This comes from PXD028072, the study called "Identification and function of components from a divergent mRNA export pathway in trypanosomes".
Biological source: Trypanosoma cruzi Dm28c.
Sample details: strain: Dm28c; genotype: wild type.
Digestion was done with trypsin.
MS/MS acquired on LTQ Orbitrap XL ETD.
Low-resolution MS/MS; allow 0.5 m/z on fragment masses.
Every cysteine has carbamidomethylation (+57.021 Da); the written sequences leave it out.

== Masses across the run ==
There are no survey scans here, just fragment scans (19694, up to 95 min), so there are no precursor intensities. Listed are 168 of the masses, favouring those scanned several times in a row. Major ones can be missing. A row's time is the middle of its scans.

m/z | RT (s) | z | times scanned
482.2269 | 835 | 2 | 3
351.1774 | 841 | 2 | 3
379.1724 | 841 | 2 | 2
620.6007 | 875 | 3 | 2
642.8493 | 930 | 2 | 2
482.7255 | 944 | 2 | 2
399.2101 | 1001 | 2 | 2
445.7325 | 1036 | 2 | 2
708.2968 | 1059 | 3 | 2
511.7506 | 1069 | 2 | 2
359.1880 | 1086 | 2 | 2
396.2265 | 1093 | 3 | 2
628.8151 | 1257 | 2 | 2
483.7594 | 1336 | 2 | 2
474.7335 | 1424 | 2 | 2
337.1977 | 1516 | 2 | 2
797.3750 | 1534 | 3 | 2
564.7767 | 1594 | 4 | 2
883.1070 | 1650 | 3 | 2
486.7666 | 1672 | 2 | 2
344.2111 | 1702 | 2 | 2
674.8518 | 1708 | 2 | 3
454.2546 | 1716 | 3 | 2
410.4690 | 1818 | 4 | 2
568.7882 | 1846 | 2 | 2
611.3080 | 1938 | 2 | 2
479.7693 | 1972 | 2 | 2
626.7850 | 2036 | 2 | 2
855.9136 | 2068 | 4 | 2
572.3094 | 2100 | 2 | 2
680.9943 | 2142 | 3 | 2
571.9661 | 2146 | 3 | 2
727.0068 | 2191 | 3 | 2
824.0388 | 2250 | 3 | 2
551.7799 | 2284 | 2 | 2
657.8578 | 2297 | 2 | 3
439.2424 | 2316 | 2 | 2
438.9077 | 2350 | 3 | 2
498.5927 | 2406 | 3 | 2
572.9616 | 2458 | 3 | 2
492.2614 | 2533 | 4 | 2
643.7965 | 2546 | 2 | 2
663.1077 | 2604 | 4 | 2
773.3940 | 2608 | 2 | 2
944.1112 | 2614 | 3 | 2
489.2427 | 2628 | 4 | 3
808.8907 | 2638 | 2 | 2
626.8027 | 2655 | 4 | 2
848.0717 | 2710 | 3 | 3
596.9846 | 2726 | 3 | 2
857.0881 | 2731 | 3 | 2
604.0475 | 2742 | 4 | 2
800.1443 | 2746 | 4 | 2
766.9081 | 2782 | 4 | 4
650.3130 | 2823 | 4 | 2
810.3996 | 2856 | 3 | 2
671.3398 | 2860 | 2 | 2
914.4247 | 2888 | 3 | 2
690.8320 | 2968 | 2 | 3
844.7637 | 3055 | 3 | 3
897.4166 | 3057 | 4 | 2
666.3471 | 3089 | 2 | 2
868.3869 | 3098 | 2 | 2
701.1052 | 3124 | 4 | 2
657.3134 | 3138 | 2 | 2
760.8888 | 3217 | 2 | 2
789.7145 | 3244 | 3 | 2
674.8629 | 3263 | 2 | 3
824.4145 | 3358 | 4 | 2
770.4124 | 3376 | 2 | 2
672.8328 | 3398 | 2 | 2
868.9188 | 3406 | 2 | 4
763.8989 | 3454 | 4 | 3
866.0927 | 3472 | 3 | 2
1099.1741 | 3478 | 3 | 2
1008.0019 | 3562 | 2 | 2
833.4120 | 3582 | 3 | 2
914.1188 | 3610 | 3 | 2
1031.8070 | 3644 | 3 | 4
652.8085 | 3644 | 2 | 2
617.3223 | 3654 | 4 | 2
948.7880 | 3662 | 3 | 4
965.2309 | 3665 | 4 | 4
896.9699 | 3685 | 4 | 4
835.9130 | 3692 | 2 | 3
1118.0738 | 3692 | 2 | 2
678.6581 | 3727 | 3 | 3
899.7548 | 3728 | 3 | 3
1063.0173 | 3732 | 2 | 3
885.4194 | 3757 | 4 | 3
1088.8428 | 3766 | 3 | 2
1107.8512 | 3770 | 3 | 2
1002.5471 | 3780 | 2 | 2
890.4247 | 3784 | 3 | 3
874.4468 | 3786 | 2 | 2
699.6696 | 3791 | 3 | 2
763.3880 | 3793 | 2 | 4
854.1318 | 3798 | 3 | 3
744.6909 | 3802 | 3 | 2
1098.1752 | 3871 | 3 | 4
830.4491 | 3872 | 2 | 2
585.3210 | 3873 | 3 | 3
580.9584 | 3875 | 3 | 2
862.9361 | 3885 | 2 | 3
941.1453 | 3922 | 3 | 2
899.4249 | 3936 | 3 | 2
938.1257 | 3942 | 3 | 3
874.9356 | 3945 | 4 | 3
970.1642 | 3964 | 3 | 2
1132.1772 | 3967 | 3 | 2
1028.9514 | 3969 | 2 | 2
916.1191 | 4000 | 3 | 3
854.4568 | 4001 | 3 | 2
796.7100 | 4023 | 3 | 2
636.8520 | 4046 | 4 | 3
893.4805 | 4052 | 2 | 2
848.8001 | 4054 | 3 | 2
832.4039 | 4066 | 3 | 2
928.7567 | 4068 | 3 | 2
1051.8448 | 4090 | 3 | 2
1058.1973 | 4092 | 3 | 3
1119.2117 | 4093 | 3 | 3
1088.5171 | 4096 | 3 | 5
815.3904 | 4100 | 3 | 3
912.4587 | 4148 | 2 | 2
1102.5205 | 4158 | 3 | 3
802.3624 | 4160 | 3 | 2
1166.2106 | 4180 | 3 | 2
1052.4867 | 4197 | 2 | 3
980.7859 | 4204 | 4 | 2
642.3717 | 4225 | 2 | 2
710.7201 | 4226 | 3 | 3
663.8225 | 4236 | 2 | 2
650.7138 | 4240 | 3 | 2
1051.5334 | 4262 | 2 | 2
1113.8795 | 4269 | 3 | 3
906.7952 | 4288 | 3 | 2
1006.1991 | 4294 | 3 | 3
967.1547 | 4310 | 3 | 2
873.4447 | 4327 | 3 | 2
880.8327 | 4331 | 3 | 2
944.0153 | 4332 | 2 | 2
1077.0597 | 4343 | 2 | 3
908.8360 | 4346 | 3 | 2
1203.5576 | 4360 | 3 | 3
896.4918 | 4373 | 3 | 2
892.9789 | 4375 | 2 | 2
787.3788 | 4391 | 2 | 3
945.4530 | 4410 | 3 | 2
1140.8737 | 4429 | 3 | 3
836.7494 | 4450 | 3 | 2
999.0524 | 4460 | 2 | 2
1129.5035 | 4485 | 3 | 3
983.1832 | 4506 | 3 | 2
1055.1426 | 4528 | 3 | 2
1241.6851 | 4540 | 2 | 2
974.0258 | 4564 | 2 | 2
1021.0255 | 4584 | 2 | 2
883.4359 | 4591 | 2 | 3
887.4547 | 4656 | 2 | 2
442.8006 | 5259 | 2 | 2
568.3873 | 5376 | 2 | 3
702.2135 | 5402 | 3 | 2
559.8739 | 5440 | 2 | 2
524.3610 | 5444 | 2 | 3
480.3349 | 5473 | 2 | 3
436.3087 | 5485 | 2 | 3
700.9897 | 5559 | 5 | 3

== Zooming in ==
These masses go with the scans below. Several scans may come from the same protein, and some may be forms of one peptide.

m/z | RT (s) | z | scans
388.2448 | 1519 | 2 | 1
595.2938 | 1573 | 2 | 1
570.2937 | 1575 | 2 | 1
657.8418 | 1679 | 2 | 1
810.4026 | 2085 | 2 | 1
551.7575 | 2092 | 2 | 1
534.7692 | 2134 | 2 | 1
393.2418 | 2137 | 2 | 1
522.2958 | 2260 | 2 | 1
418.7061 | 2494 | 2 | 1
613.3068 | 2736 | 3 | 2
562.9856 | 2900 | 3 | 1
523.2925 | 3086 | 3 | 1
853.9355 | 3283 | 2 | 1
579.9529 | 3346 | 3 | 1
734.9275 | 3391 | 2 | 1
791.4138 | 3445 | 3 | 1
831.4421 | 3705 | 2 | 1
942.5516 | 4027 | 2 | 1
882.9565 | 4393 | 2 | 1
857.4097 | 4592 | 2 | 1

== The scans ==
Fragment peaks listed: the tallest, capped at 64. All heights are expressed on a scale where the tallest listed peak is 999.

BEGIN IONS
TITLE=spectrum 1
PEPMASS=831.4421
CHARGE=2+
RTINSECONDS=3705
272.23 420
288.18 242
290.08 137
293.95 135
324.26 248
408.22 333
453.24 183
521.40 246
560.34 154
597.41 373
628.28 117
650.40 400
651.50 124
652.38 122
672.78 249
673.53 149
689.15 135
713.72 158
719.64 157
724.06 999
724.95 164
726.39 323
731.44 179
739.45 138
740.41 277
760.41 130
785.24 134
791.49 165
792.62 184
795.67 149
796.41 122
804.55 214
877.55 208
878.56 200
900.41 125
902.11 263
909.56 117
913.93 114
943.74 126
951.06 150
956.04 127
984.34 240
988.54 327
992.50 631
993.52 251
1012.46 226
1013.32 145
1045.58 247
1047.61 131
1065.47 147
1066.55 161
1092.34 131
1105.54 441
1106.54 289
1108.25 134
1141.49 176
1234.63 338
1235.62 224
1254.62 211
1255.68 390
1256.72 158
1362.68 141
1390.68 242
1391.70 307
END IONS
Ion assignments:
y_3 +NFK	408.22
y_4 +L	521.40
y_5 +E	650.40
y_7 +NL	877.55
y_8 +D	992.50
y_9 +L	1105.54
y_10 +E	1234.63
y_11 +Q	1362.68
y_12++ +V	731.44
b_9	1012.46
b_10 +E	1141.49
b_11 +L	1254.62
a_3	272.23
y_5 iso1	651.50
y_8 iso1	993.52
b_9 iso1	1013.32
y_9 iso1	1106.54
y_10 iso1	1235.62
Best candidate: VTVQELDNLELNFK
Confidence: 99%
From: Coatomer subunit alpha (TCDM_02435, V5DMR8)

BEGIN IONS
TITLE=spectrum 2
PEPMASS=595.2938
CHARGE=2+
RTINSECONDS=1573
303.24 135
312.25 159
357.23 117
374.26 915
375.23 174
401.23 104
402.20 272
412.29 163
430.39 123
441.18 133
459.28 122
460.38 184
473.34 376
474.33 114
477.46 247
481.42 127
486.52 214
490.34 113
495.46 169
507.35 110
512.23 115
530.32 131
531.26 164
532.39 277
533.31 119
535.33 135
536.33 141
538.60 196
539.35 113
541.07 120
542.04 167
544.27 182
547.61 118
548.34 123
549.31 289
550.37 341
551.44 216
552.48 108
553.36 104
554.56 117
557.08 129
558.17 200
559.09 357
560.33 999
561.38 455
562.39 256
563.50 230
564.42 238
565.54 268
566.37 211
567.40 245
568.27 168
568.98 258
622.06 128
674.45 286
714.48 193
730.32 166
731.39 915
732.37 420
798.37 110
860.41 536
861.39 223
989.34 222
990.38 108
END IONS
Ion assignments:
y_2 +QR	303.24
y_3 +A	374.26
y_4 +V	473.34
y_5 +S	560.33
y_6 +N	674.45
y_7 +G	731.39
y_8 +E	860.41
y_9 +E	989.34
y_9++	495.46
b_4	459.28
b_3-H2O	312.25
b_4-H2O	441.18
b_8-H2O	798.37
y_3-NH3 or y_7-H2O++	357.23
y_3 iso1	375.23
y_4 iso1	474.33
y_5 iso1	561.38
y_7 iso1	732.37
y_8 iso1	861.39
y_9 iso1	990.38
Best candidate: LSEEGNSVAQR
Confidence: 99%
From: Uncharacterized protein (TCDM_05988, V5AXP2)

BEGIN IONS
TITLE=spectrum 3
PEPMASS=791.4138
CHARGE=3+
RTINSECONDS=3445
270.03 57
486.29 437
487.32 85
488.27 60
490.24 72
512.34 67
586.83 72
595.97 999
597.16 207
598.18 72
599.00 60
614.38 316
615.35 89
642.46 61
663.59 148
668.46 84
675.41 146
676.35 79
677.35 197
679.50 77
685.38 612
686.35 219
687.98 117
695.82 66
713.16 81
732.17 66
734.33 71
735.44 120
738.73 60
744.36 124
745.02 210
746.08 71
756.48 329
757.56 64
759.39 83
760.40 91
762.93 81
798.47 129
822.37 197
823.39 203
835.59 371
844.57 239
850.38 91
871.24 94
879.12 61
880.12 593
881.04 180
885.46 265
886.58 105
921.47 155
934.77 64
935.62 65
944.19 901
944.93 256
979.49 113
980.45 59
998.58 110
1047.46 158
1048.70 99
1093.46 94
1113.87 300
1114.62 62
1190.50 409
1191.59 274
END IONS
Ion assignments:
y_4	486.29
y_5 +Q	614.38
y_6 +A	685.38
y_7 +I	798.47
y_8 +S	885.46
y_9 +L	998.58
y_12++ +PVM	663.59
b_7	756.48
b_9 +YQ	1047.46
b_12++ +PVM	687.98
b_13++ +L	744.36
b_15++ +SI	844.57
b_16++ +A	880.12
b_17++ +Q	944.19
b_20++ +PLE	1113.87
b_13-H2O++	735.44
b_15-H2O++	835.59
y_4 iso1	487.32
y_5 iso1	615.35
y_6 iso1	686.35
b_7 iso1	757.56
y_8 iso1	886.58
Best candidate: GRQDAVEYQPVMLSIAQPLEK
Confidence: 99%
From: Calpain-like cysteine peptidase (TCDM_09424, V5B5I4)

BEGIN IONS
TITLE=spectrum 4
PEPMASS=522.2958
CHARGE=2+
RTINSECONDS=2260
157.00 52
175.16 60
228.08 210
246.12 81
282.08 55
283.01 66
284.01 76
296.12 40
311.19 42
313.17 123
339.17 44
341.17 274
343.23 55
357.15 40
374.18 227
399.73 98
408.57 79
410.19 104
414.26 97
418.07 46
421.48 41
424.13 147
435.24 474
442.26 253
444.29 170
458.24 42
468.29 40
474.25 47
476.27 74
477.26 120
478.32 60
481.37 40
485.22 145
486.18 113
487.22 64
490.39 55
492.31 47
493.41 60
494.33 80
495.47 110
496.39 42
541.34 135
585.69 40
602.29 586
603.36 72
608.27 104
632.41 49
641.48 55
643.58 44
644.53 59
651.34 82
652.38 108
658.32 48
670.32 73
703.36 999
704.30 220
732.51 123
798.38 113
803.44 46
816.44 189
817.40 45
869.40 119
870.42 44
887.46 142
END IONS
Ion assignments:
y_1 +R	175.16
y_2 +A	246.12
y_3 +Q	374.18
y_5 +VE	602.29
y_6 +T	703.36
y_7 +L	816.44
y_8 +A	887.46
y_8++	444.29
b_3 +GVA	228.08
b_4 +L	341.17
b_5 +T	442.26
b_6 +V	541.34
b_7 +E	670.32
b_8 +Q	798.38
b_9 +A	869.40
y_3-NH3	357.15
y_4-H2O	485.22
y_8-H2O++	435.24
b_5-H2O	424.13
b_7-H2O	652.38
a_4	313.17
a_5	414.26
y_5 iso1	603.36
y_6 iso1	704.30
y_7 iso1	817.40
Best candidate: GVALTVEQAR
Confidence: 99%
From: RRM domain-containing protein (TCDM_01744, V5BNU6)

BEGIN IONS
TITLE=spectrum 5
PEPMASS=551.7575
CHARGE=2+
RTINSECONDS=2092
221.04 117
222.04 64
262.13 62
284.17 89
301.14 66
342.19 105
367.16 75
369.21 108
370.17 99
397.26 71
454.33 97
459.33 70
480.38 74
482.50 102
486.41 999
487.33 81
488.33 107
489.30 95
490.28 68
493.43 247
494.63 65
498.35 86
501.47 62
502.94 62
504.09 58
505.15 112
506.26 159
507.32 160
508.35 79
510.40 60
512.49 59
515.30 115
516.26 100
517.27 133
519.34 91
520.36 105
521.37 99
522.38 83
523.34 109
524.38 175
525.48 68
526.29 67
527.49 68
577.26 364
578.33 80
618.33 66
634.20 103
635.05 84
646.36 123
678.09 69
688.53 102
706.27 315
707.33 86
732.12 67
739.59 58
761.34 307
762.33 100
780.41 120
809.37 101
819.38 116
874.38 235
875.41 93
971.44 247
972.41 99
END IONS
Ion assignments:
y_3 +GPK	301.14
y_5 +SE	517.27
y_6 +E	646.36
y_7 +D	761.34
y_8 +L	874.38
y_9 +P	971.44
y_9++	486.41
b_3 +MPL	342.19
y_3-NH3	284.17
y_7 iso1	762.33
y_8 iso1	875.41
y_9 iso1	972.41
Best candidate: MPLDESEGPK
Confidence: 95%
From: Uncharacterized protein (TCDM_05988, V5AXP2)

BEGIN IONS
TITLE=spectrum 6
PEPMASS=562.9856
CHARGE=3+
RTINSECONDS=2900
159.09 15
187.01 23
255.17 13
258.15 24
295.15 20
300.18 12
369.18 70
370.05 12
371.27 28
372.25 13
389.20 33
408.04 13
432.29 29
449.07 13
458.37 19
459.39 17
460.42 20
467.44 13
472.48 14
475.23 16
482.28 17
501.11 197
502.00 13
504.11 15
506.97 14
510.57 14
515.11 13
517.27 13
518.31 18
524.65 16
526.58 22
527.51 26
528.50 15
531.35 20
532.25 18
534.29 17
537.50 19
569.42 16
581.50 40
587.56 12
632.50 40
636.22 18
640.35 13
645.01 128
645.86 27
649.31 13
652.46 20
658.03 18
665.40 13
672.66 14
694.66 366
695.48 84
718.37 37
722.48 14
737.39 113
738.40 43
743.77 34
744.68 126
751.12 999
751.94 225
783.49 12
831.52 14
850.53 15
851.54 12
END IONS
Ion assignments:
y_12++	645.01
y_13++ +V	694.66
y_14++ +I	751.12
b_2 +SV	187.01
a_4	371.27
y_14+++ or b_9++	501.11
Best candidate: SVIVDNYLPISGGKPK
Confidence: 99%
From: Calpain-like cysteine peptidase (TCDM_09424, V5B5I4)

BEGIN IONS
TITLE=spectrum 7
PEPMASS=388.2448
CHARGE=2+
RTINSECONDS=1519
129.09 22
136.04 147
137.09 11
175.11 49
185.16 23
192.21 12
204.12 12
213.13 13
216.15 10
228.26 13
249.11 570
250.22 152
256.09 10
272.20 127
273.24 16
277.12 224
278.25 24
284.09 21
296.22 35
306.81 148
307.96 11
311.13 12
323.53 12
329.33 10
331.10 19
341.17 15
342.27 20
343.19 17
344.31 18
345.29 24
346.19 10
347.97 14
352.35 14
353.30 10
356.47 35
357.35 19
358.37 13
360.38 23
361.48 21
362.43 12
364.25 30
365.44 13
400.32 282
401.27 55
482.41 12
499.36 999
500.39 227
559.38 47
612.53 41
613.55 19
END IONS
Ion assignments: none
Best candidate: no peptide assigned

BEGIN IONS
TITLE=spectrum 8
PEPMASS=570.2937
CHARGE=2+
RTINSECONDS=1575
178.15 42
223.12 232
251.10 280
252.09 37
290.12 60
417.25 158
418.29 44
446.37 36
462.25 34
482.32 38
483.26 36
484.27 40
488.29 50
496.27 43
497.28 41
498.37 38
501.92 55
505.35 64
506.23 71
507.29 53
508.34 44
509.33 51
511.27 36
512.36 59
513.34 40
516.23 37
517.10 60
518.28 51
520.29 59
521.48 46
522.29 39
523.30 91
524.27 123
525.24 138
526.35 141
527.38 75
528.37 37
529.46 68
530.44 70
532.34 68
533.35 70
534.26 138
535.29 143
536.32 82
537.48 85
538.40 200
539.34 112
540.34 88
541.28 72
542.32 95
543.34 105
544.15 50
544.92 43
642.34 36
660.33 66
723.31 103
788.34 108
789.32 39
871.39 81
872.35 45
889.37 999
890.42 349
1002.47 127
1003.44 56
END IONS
Ion assignments:
y_3 +IER	417.25
y_4 +D	532.34
y_5 +Q	660.33
y_6 +Q	788.34
y_7 +T	889.37
y_8 +I	1002.47
b_2 +HI	251.10
b_6	723.31
y_5-H2O	642.34
y_7-H2O	871.39
b_4-H2O	462.25
a_2	223.12
y_3 iso1	418.29
y_6 iso1	789.32
y_7 iso1	890.42
y_8 iso1	1003.44
Best candidate: HITQQDIER
Confidence: 99%
From: RRM domain-containing protein (TCDM_01744, V5BNU6)

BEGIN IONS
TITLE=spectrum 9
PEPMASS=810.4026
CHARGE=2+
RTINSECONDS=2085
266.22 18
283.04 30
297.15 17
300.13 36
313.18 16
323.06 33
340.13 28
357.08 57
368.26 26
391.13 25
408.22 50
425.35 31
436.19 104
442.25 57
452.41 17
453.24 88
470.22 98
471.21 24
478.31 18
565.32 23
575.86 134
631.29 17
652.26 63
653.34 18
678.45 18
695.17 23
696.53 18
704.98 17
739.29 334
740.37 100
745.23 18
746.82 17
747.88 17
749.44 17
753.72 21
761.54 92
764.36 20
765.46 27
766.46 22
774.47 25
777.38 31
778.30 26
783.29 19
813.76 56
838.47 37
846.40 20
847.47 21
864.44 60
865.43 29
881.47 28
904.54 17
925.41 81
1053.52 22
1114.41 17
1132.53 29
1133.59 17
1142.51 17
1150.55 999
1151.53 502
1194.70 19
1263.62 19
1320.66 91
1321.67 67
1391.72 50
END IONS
Ion assignments:
y_5	565.32
y_6 +S	652.26
y_7 +S	739.29
y_8 +V	838.47
y_9 +S	925.41
y_10 +Q	1053.52
y_11 +P	1150.55
y_11++	575.86
y_13 +GL	1320.66
y_14 +A	1391.72
b_3 +NNA	300.13
b_4 +G	357.08
b_5 +L	470.22
b_9	881.47
b_12 +SSS	1142.51
y_11-H2O	1132.53
b_3-NH3	283.04
b_4-NH3	340.13
b_5-NH3	453.24
b_8-H2O	764.36
b_8-NH3	765.46
b_9-NH3	864.44
a_5	442.25
b_5 iso1	471.21
y_6 iso1	653.34
y_7 iso1	740.37
b_9-NH3 iso1	865.43
y_11 iso1	1151.53
y_13 iso1	1321.67
Best candidate: NNAGLPQSVSSSTTTR
Confidence: 99%
From: RRM domain-containing protein (TCDM_01744, V5BNU6)

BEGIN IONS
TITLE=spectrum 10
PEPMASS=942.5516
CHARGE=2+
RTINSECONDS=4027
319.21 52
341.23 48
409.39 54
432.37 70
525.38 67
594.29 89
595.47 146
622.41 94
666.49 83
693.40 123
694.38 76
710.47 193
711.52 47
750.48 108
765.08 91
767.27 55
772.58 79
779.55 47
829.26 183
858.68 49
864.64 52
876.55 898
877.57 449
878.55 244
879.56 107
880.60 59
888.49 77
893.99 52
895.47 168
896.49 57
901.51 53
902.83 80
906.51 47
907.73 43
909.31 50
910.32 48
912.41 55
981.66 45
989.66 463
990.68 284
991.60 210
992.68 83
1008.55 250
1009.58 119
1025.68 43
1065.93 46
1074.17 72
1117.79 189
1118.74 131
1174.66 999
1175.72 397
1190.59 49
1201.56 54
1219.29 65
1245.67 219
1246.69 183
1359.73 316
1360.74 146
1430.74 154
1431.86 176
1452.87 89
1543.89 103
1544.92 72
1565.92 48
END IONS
Ion assignments:
y_3 +TAK	319.21
y_4 +L	432.37
y_5 +Y	595.47
y_6 +A	666.49
y_7 +L	779.55
y_8 +P	876.55
y_9 +L	989.66
y_10 +Q	1117.79
y_11 +G	1174.66
y_12 +A	1245.67
y_13 +N	1359.73
y_14 +A	1430.74
y_15 +L	1543.89
y_15++	772.58
y_16++ +I	829.26
b_3 +VQI	341.23
b_5 +LA	525.38
b_7 +NA	710.47
b_8 +G	767.27
b_9 +Q	895.47
b_10 +L	1008.55
b_14	1452.87
b_15 +L	1565.92
b_6-NH3	622.41
b_7-NH3	693.40
b_8-NH3	750.48
b_7 iso1	711.52
y_8 iso1	877.57
b_9 iso1	896.49
y_9 iso1	990.68
b_10 iso1	1009.58
y_10 iso1	1118.74
y_11 iso1	1175.72
y_12 iso1	1246.69
y_13 iso1	1360.74
y_15 iso1	1544.92
Best candidate: VQILANAGQLPLAYLTAK
Confidence: 99%
From: Coatomer subunit alpha (TCDM_02435, V5DMR8)

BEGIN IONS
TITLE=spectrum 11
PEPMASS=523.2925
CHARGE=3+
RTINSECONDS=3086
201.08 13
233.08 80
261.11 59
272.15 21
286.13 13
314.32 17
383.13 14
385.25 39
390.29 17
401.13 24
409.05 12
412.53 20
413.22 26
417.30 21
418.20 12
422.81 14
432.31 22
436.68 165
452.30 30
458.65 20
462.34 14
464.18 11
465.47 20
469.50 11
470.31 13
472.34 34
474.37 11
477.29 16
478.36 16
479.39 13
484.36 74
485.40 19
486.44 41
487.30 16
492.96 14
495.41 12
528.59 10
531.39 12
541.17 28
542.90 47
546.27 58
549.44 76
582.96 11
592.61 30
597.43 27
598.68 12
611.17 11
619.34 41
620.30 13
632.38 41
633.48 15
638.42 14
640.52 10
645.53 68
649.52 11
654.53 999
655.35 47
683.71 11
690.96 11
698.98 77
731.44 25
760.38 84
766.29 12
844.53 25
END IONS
Ion assignments:
y_2 +PR	272.15
y_3 +I	385.25
y_4 +V	484.36
y_5 +L	597.43
y_6 +Y	760.38
y_11++	654.53
y_11+++	436.68
b_2 +FL	261.11
b_8++	486.44
b_9++ +L	542.90
a_2	233.08
y_4 iso1	485.40
Best candidate: FLPEHSPYLVIPR
Confidence: 99%
From: Calpain-like cysteine peptidase (TCDM_09424, V5B5I4)

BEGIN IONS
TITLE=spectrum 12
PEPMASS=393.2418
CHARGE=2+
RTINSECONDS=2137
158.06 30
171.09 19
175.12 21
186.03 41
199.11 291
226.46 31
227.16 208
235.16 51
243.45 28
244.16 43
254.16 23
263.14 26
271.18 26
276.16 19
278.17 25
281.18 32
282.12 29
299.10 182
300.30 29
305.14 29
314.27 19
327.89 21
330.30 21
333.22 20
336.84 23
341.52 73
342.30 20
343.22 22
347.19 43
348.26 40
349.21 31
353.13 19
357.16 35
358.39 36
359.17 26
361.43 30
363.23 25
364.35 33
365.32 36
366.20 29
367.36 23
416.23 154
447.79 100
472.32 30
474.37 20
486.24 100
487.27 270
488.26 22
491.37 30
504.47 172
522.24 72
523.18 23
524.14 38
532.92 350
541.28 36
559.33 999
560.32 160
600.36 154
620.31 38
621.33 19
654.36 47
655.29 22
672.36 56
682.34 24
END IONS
Ion assignments:
y_2 +PK	244.16
y_3 +V	343.22
y_4 +E	472.32
y_5 +S	559.33
y_6 +L	672.36
b_2 +LL	227.16
b_3 +S	314.27
y_5-H2O	541.28
y_6-H2O	654.36
a_2	199.11
y_5 iso1	560.32
Best candidate: LLSEVPK
Confidence: 80%
From: 40S ribosomal protein S25 (TCDM_14375, V5BRV7), if the peptide is right

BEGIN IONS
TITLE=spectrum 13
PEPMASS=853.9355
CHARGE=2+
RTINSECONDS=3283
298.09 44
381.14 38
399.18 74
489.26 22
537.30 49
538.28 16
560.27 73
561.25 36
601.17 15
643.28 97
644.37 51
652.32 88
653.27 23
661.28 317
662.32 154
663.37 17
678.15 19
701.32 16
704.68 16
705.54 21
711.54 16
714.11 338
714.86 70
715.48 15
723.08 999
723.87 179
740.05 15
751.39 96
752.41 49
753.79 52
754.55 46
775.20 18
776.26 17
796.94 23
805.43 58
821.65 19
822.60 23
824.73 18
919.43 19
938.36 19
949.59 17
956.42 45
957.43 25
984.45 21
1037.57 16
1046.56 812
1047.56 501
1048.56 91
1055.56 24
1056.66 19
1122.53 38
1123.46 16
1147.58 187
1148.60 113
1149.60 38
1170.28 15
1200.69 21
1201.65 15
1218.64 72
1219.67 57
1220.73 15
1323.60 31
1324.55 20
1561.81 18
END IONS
Ion assignments:
y_4	537.30
y_5 +D	652.32
y_6 +V	751.39
y_9 +PVV	1046.56
y_10 +T	1147.58
y_11 +A	1218.64
y_13++ +PE	723.08
b_4	489.26
b_5 +A	560.27
b_6 +T	661.28
b_9 +PVV	956.42
b_10 +V	1055.56
y_11-H2O	1200.69
y_13-H2O++	714.11
b_6-H2O	643.28
y_4 iso1	538.28
b_5 iso1	561.25
b_6-H2O iso1	644.37
y_5 iso1	653.27
b_6 iso1	662.32
y_6 iso1	752.41
b_9 iso1	957.43
y_9 iso1	1047.56
b_10 iso1	1056.66
y_10 iso1	1148.60
y_11 iso1	1219.67
Best candidate: FDPEATPVVVDYQVK
Confidence: 99%
From: Calpain-like cysteine peptidase (TCDM_09424, V5B5I4)

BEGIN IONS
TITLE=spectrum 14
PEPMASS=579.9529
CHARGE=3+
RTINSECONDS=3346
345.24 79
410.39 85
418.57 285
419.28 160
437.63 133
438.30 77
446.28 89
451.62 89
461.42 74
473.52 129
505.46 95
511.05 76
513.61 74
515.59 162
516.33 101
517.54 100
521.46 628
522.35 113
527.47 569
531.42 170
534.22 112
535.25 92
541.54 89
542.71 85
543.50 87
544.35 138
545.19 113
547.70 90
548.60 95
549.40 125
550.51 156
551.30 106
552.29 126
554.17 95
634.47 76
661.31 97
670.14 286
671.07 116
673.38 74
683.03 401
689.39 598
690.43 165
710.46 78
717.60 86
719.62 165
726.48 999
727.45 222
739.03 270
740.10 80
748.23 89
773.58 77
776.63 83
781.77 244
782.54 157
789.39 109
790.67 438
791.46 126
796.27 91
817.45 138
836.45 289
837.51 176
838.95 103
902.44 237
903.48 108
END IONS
Ion assignments:
y_3 +WLK	446.28
y_5 +QD	689.39
y_5++	345.24
y_6 +F	836.45
y_11++	683.03
y_12++ +S	726.48
y_13++ +Q	790.67
y_13+++	527.47
b_8	789.39
b_9 +L	902.44
y_5 iso1	690.43
y_6 iso1	837.51
b_9 iso1	903.48
Best candidate: ASQSGKDDLFQDWLK
Confidence: 95%
From: Calpain-like cysteine peptidase (TCDM_09424, V5B5I4)

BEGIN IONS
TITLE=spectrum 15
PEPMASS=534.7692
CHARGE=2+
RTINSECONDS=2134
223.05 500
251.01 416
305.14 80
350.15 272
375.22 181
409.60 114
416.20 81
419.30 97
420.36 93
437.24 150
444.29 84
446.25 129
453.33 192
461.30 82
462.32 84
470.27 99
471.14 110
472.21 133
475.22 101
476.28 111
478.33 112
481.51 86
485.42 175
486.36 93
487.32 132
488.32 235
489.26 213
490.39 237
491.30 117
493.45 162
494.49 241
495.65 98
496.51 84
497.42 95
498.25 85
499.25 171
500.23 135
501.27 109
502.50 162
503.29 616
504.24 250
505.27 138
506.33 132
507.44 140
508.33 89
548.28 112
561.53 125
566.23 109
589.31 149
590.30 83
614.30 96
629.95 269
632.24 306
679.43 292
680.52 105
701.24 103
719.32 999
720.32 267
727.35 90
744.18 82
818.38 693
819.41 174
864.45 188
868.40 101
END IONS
Ion assignments:
y_3 +SLR	375.22
y_4 +A	446.25
y_5 +G	503.29
y_6 +E	632.24
y_7 +S	719.32
y_8 +V	818.38
b_2 +SY	251.01
b_3 +V	350.15
b_4 +S	437.24
b_5 +E	566.23
y_6-H2O	614.30
a_2	223.05
y_5 iso1	504.24
y_7 iso1	720.32
y_8 iso1	819.41
Best candidate: SYVSEGASLR
Confidence: 99%
From: RRM domain-containing protein (TCDM_01744, V5BNU6)

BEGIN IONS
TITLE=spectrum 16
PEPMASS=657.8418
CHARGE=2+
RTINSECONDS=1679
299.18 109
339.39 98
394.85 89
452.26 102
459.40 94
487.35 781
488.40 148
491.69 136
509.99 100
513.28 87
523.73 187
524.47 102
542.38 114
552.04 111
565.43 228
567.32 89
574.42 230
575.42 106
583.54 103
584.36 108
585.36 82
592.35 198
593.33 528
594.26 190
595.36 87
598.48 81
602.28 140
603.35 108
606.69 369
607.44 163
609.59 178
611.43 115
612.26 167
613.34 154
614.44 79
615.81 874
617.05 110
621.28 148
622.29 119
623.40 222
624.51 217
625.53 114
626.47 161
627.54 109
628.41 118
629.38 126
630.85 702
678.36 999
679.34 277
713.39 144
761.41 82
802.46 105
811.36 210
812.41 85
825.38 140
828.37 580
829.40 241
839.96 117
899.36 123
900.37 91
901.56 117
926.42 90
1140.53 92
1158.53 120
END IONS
Ion assignments:
y_4	487.35
y_5 +D	602.28
y_7 +AE	802.46
y_8 +V	901.56
y_10 +QE	1158.53
b_4	513.28
b_5 +A	584.36
b_6 +E	713.39
b_7 +D	828.37
b_8 +A	899.36
b_10 +IQ	1140.53
b_5-NH3	567.32
b_7-NH3	811.36
y_4 iso1	488.40
b_7-NH3 iso1	812.41
b_7 iso1	829.40
b_8 iso1	900.37
Best candidate: RQEVAEDAIQR
Confidence: 99%
From: Calpain-like cysteine peptidase (TCDM_09424, V5B5I4)

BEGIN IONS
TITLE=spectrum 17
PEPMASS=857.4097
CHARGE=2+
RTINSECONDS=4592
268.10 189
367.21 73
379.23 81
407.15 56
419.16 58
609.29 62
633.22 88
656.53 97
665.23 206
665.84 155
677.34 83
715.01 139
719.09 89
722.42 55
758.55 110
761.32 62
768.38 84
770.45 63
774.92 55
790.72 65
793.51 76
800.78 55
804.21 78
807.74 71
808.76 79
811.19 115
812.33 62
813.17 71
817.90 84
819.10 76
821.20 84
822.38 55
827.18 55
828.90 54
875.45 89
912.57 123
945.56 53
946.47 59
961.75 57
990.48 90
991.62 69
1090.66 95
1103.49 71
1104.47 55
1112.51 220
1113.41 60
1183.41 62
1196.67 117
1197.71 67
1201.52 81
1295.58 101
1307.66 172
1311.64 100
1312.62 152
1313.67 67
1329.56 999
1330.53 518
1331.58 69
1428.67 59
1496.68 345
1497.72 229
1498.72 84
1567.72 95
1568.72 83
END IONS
Ion assignments: none
Best candidate: no peptide assigned

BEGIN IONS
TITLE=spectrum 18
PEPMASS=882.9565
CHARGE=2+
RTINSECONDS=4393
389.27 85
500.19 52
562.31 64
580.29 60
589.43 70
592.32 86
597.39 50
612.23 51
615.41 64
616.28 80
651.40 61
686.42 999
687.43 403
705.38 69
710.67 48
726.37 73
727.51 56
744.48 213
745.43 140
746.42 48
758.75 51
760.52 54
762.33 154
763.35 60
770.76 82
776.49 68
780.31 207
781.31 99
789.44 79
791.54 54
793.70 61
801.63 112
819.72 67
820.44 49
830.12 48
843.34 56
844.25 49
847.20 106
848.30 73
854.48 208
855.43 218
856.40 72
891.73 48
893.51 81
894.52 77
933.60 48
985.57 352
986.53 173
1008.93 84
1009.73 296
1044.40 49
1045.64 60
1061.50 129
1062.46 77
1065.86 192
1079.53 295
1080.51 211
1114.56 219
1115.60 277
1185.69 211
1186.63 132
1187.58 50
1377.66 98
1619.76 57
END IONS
Ion assignments:
y_3 +LEK	389.27
y_5 +SI	589.43
y_6 +P	686.42
y_8 +IW	985.57
y_9 +E	1114.56
y_10 +A	1185.69
b_5	580.29
b_6 +A	651.40
b_7 +E	780.31
b_8 +I	893.51
b_9 +W	1079.53
y_7-H2O	854.48
y_7-NH3	855.43
b_5-H2O	562.31
b_7-H2O	762.33
b_9-H2O	1061.50
y_6 iso1	687.43
b_7 iso1	781.31
y_7-NH3 iso1	856.40
y_8 iso1	986.53
b_9-H2O iso1	1062.46
b_9 iso1	1080.51
y_10 iso1	1186.63
Best candidate: STYDLAEIWPSILEK
Confidence: 99%
From: Calpain-like cysteine peptidase (TCDM_09424, V5B5I4)

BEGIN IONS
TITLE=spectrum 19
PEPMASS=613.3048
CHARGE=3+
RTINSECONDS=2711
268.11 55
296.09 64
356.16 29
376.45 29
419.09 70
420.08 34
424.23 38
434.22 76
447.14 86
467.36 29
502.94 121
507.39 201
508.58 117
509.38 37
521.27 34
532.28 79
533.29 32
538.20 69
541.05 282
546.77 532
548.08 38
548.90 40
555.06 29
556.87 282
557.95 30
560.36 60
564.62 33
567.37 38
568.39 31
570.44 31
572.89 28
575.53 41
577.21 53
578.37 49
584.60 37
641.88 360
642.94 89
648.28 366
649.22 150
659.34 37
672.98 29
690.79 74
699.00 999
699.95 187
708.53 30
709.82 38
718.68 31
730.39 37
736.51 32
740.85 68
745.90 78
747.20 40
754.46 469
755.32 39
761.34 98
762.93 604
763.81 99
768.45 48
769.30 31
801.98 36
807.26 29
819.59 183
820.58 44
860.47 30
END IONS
Ion assignments:
y_8++	507.39
y_9++ +V	556.87
y_11++ +AV	641.88
y_12++ +N	699.00
y_13++ +Q	762.93
y_14++ +L	819.59
y_14+++	546.77
Best candidate: EALQNAVVFDKETMDK
Confidence: 99%
From: 40S ribosomal protein S25 (TCDM_14375, V5BRV7)

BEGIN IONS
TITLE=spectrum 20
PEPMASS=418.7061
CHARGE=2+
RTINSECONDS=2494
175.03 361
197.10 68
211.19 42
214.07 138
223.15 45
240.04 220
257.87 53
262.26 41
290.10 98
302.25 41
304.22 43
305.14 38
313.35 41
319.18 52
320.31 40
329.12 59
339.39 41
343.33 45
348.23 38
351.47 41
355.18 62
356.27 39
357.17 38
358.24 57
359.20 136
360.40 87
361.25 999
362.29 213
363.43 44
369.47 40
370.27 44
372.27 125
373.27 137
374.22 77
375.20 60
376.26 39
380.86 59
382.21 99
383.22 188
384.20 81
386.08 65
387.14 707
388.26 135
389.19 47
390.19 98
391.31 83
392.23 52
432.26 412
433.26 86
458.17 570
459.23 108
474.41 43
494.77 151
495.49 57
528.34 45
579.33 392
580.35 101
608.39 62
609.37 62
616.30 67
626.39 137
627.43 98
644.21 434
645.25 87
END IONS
Ion assignments:
y_1 +R	175.03
y_2 +W	361.25
y_4 +MS	579.33
y_4++	290.10
b_3-H2O	240.04
b_5-H2O	458.17
y_2 iso1	362.29
b_5-H2O iso1	459.23
y_4 iso1	580.35
Best candidate: VGTMSWR
Confidence: 35%

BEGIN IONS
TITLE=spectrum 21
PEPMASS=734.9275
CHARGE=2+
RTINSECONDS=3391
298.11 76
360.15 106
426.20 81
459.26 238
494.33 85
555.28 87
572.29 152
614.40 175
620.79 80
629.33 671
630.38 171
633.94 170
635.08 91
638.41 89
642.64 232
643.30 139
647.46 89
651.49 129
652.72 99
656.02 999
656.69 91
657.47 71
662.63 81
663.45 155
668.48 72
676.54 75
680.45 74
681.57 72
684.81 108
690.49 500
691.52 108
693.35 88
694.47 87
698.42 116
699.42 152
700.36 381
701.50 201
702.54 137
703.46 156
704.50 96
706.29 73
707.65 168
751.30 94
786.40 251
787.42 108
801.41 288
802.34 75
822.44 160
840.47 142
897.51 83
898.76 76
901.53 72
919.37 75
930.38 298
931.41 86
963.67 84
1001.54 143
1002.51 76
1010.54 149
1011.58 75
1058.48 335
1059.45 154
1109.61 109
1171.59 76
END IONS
Ion assignments:
y_3 +NRA	360.15
y_4 +V	459.26
y_5 +L	572.29
y_6 +G	629.33
y_7 +A	700.36
y_8 +T	801.41
y_9 +E	930.38
y_10 +A	1001.54
y_11 +G	1058.48
y_12 +L	1171.59
b_3 +IAL	298.11
b_7	668.48
b_9 +TA	840.47
b_10 +G	897.51
b_11 +L	1010.54
b_12 +V	1109.61
b_14++ +NR	690.49
y_5-NH3	555.28
b_8-H2O	751.30
b_9-H2O	822.44
y_6 iso1	630.38
y_7 iso1	701.50
y_8 iso1	802.34
y_9 iso1	931.41
y_10 iso1	1002.51
b_11 iso1	1011.58
y_11 iso1	1059.45
Best candidate: IALLGAETAGLVNRA
Confidence: 99%
From: Coatomer subunit alpha (TCDM_02435, V5DMR8)

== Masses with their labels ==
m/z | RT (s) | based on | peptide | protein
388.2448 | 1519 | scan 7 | unknown | -
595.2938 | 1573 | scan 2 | LSEEGNSVAQR | Uncharacterized protein (V5AXP2)
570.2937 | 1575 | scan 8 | HITQQDIER | RRM domain-containing protein (V5BNU6)
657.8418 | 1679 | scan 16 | RQEVAEDAIQR | Calpain-like cysteine peptidase (V5B5I4)
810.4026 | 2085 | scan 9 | NNAGLPQSVSSSTTTR | RRM domain-containing protein (V5BNU6)
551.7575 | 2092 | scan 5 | MPLDESEGPK | Uncharacterized protein (V5AXP2)
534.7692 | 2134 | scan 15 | SYVSEGASLR | RRM domain-containing protein (V5BNU6)
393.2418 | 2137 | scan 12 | LLSEVPK (uncertain) | 40S ribosomal protein S25 (V5BRV7), if the peptide is right
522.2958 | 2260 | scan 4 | GVALTVEQAR | RRM domain-containing protein (V5BNU6)
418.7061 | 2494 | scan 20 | VGTMSWR (only a guess) | -
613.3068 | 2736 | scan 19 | EALQNAVVFDKETMDK | 40S ribosomal protein S25 (V5BRV7)
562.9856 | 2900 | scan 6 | SVIVDNYLPISGGKPK | Calpain-like cysteine peptidase (V5B5I4)
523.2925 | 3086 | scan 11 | FLPEHSPYLVIPR | Calpain-like cysteine peptidase (V5B5I4)
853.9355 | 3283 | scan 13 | FDPEATPVVVDYQVK | Calpain-like cysteine peptidase (V5B5I4)
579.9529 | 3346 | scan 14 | ASQSGKDDLFQDWLK | Calpain-like cysteine peptidase (V5B5I4)
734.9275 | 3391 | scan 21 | IALLGAETAGLVNRA | Coatomer subunit alpha (V5DMR8)
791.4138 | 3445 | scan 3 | GRQDAVEYQPVMLSIAQPLEK | Calpain-like cysteine peptidase (V5B5I4)
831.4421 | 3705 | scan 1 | VTVQELDNLELNFK | Coatomer subunit alpha (V5DMR8)
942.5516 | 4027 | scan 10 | VQILANAGQLPLAYLTAK | Coatomer subunit alpha (V5DMR8)
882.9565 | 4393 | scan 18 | STYDLAEIWPSILEK | Calpain-like cysteine peptidase (V5B5I4)
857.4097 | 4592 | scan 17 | unknown | -

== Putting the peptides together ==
- Scans 1, 10 and 21: 3 peptides of Coatomer subunit alpha (TCDM_02435, V5DMR8). These scans cover residues 573-586, 729-746 and 1179-1193 of its 1193 residues.
- Scans 2 and 5: 2 peptides of Uncharacterized protein (TCDM_05988, V5AXP2). These scans cover residues 128-138 and 288-297 of its 304 residues.
- Scans 3, 6, 11, 13, 14, 16 and 18: 7 peptides of Calpain-like cysteine peptidase (TCDM_09424, V5B5I4). These scans cover residues 294-304, 443-458, 462-476, 515-529, 692-712, 747-759 and 807-821 of its 837 residues.
- Scans 4, 8, 9 and 15: 4 peptides of RRM domain-containing protein (TCDM_01744, V5BNU6). These scans cover residues 31-39, 85-94, 108-117 and 283-298 of its 307 residues.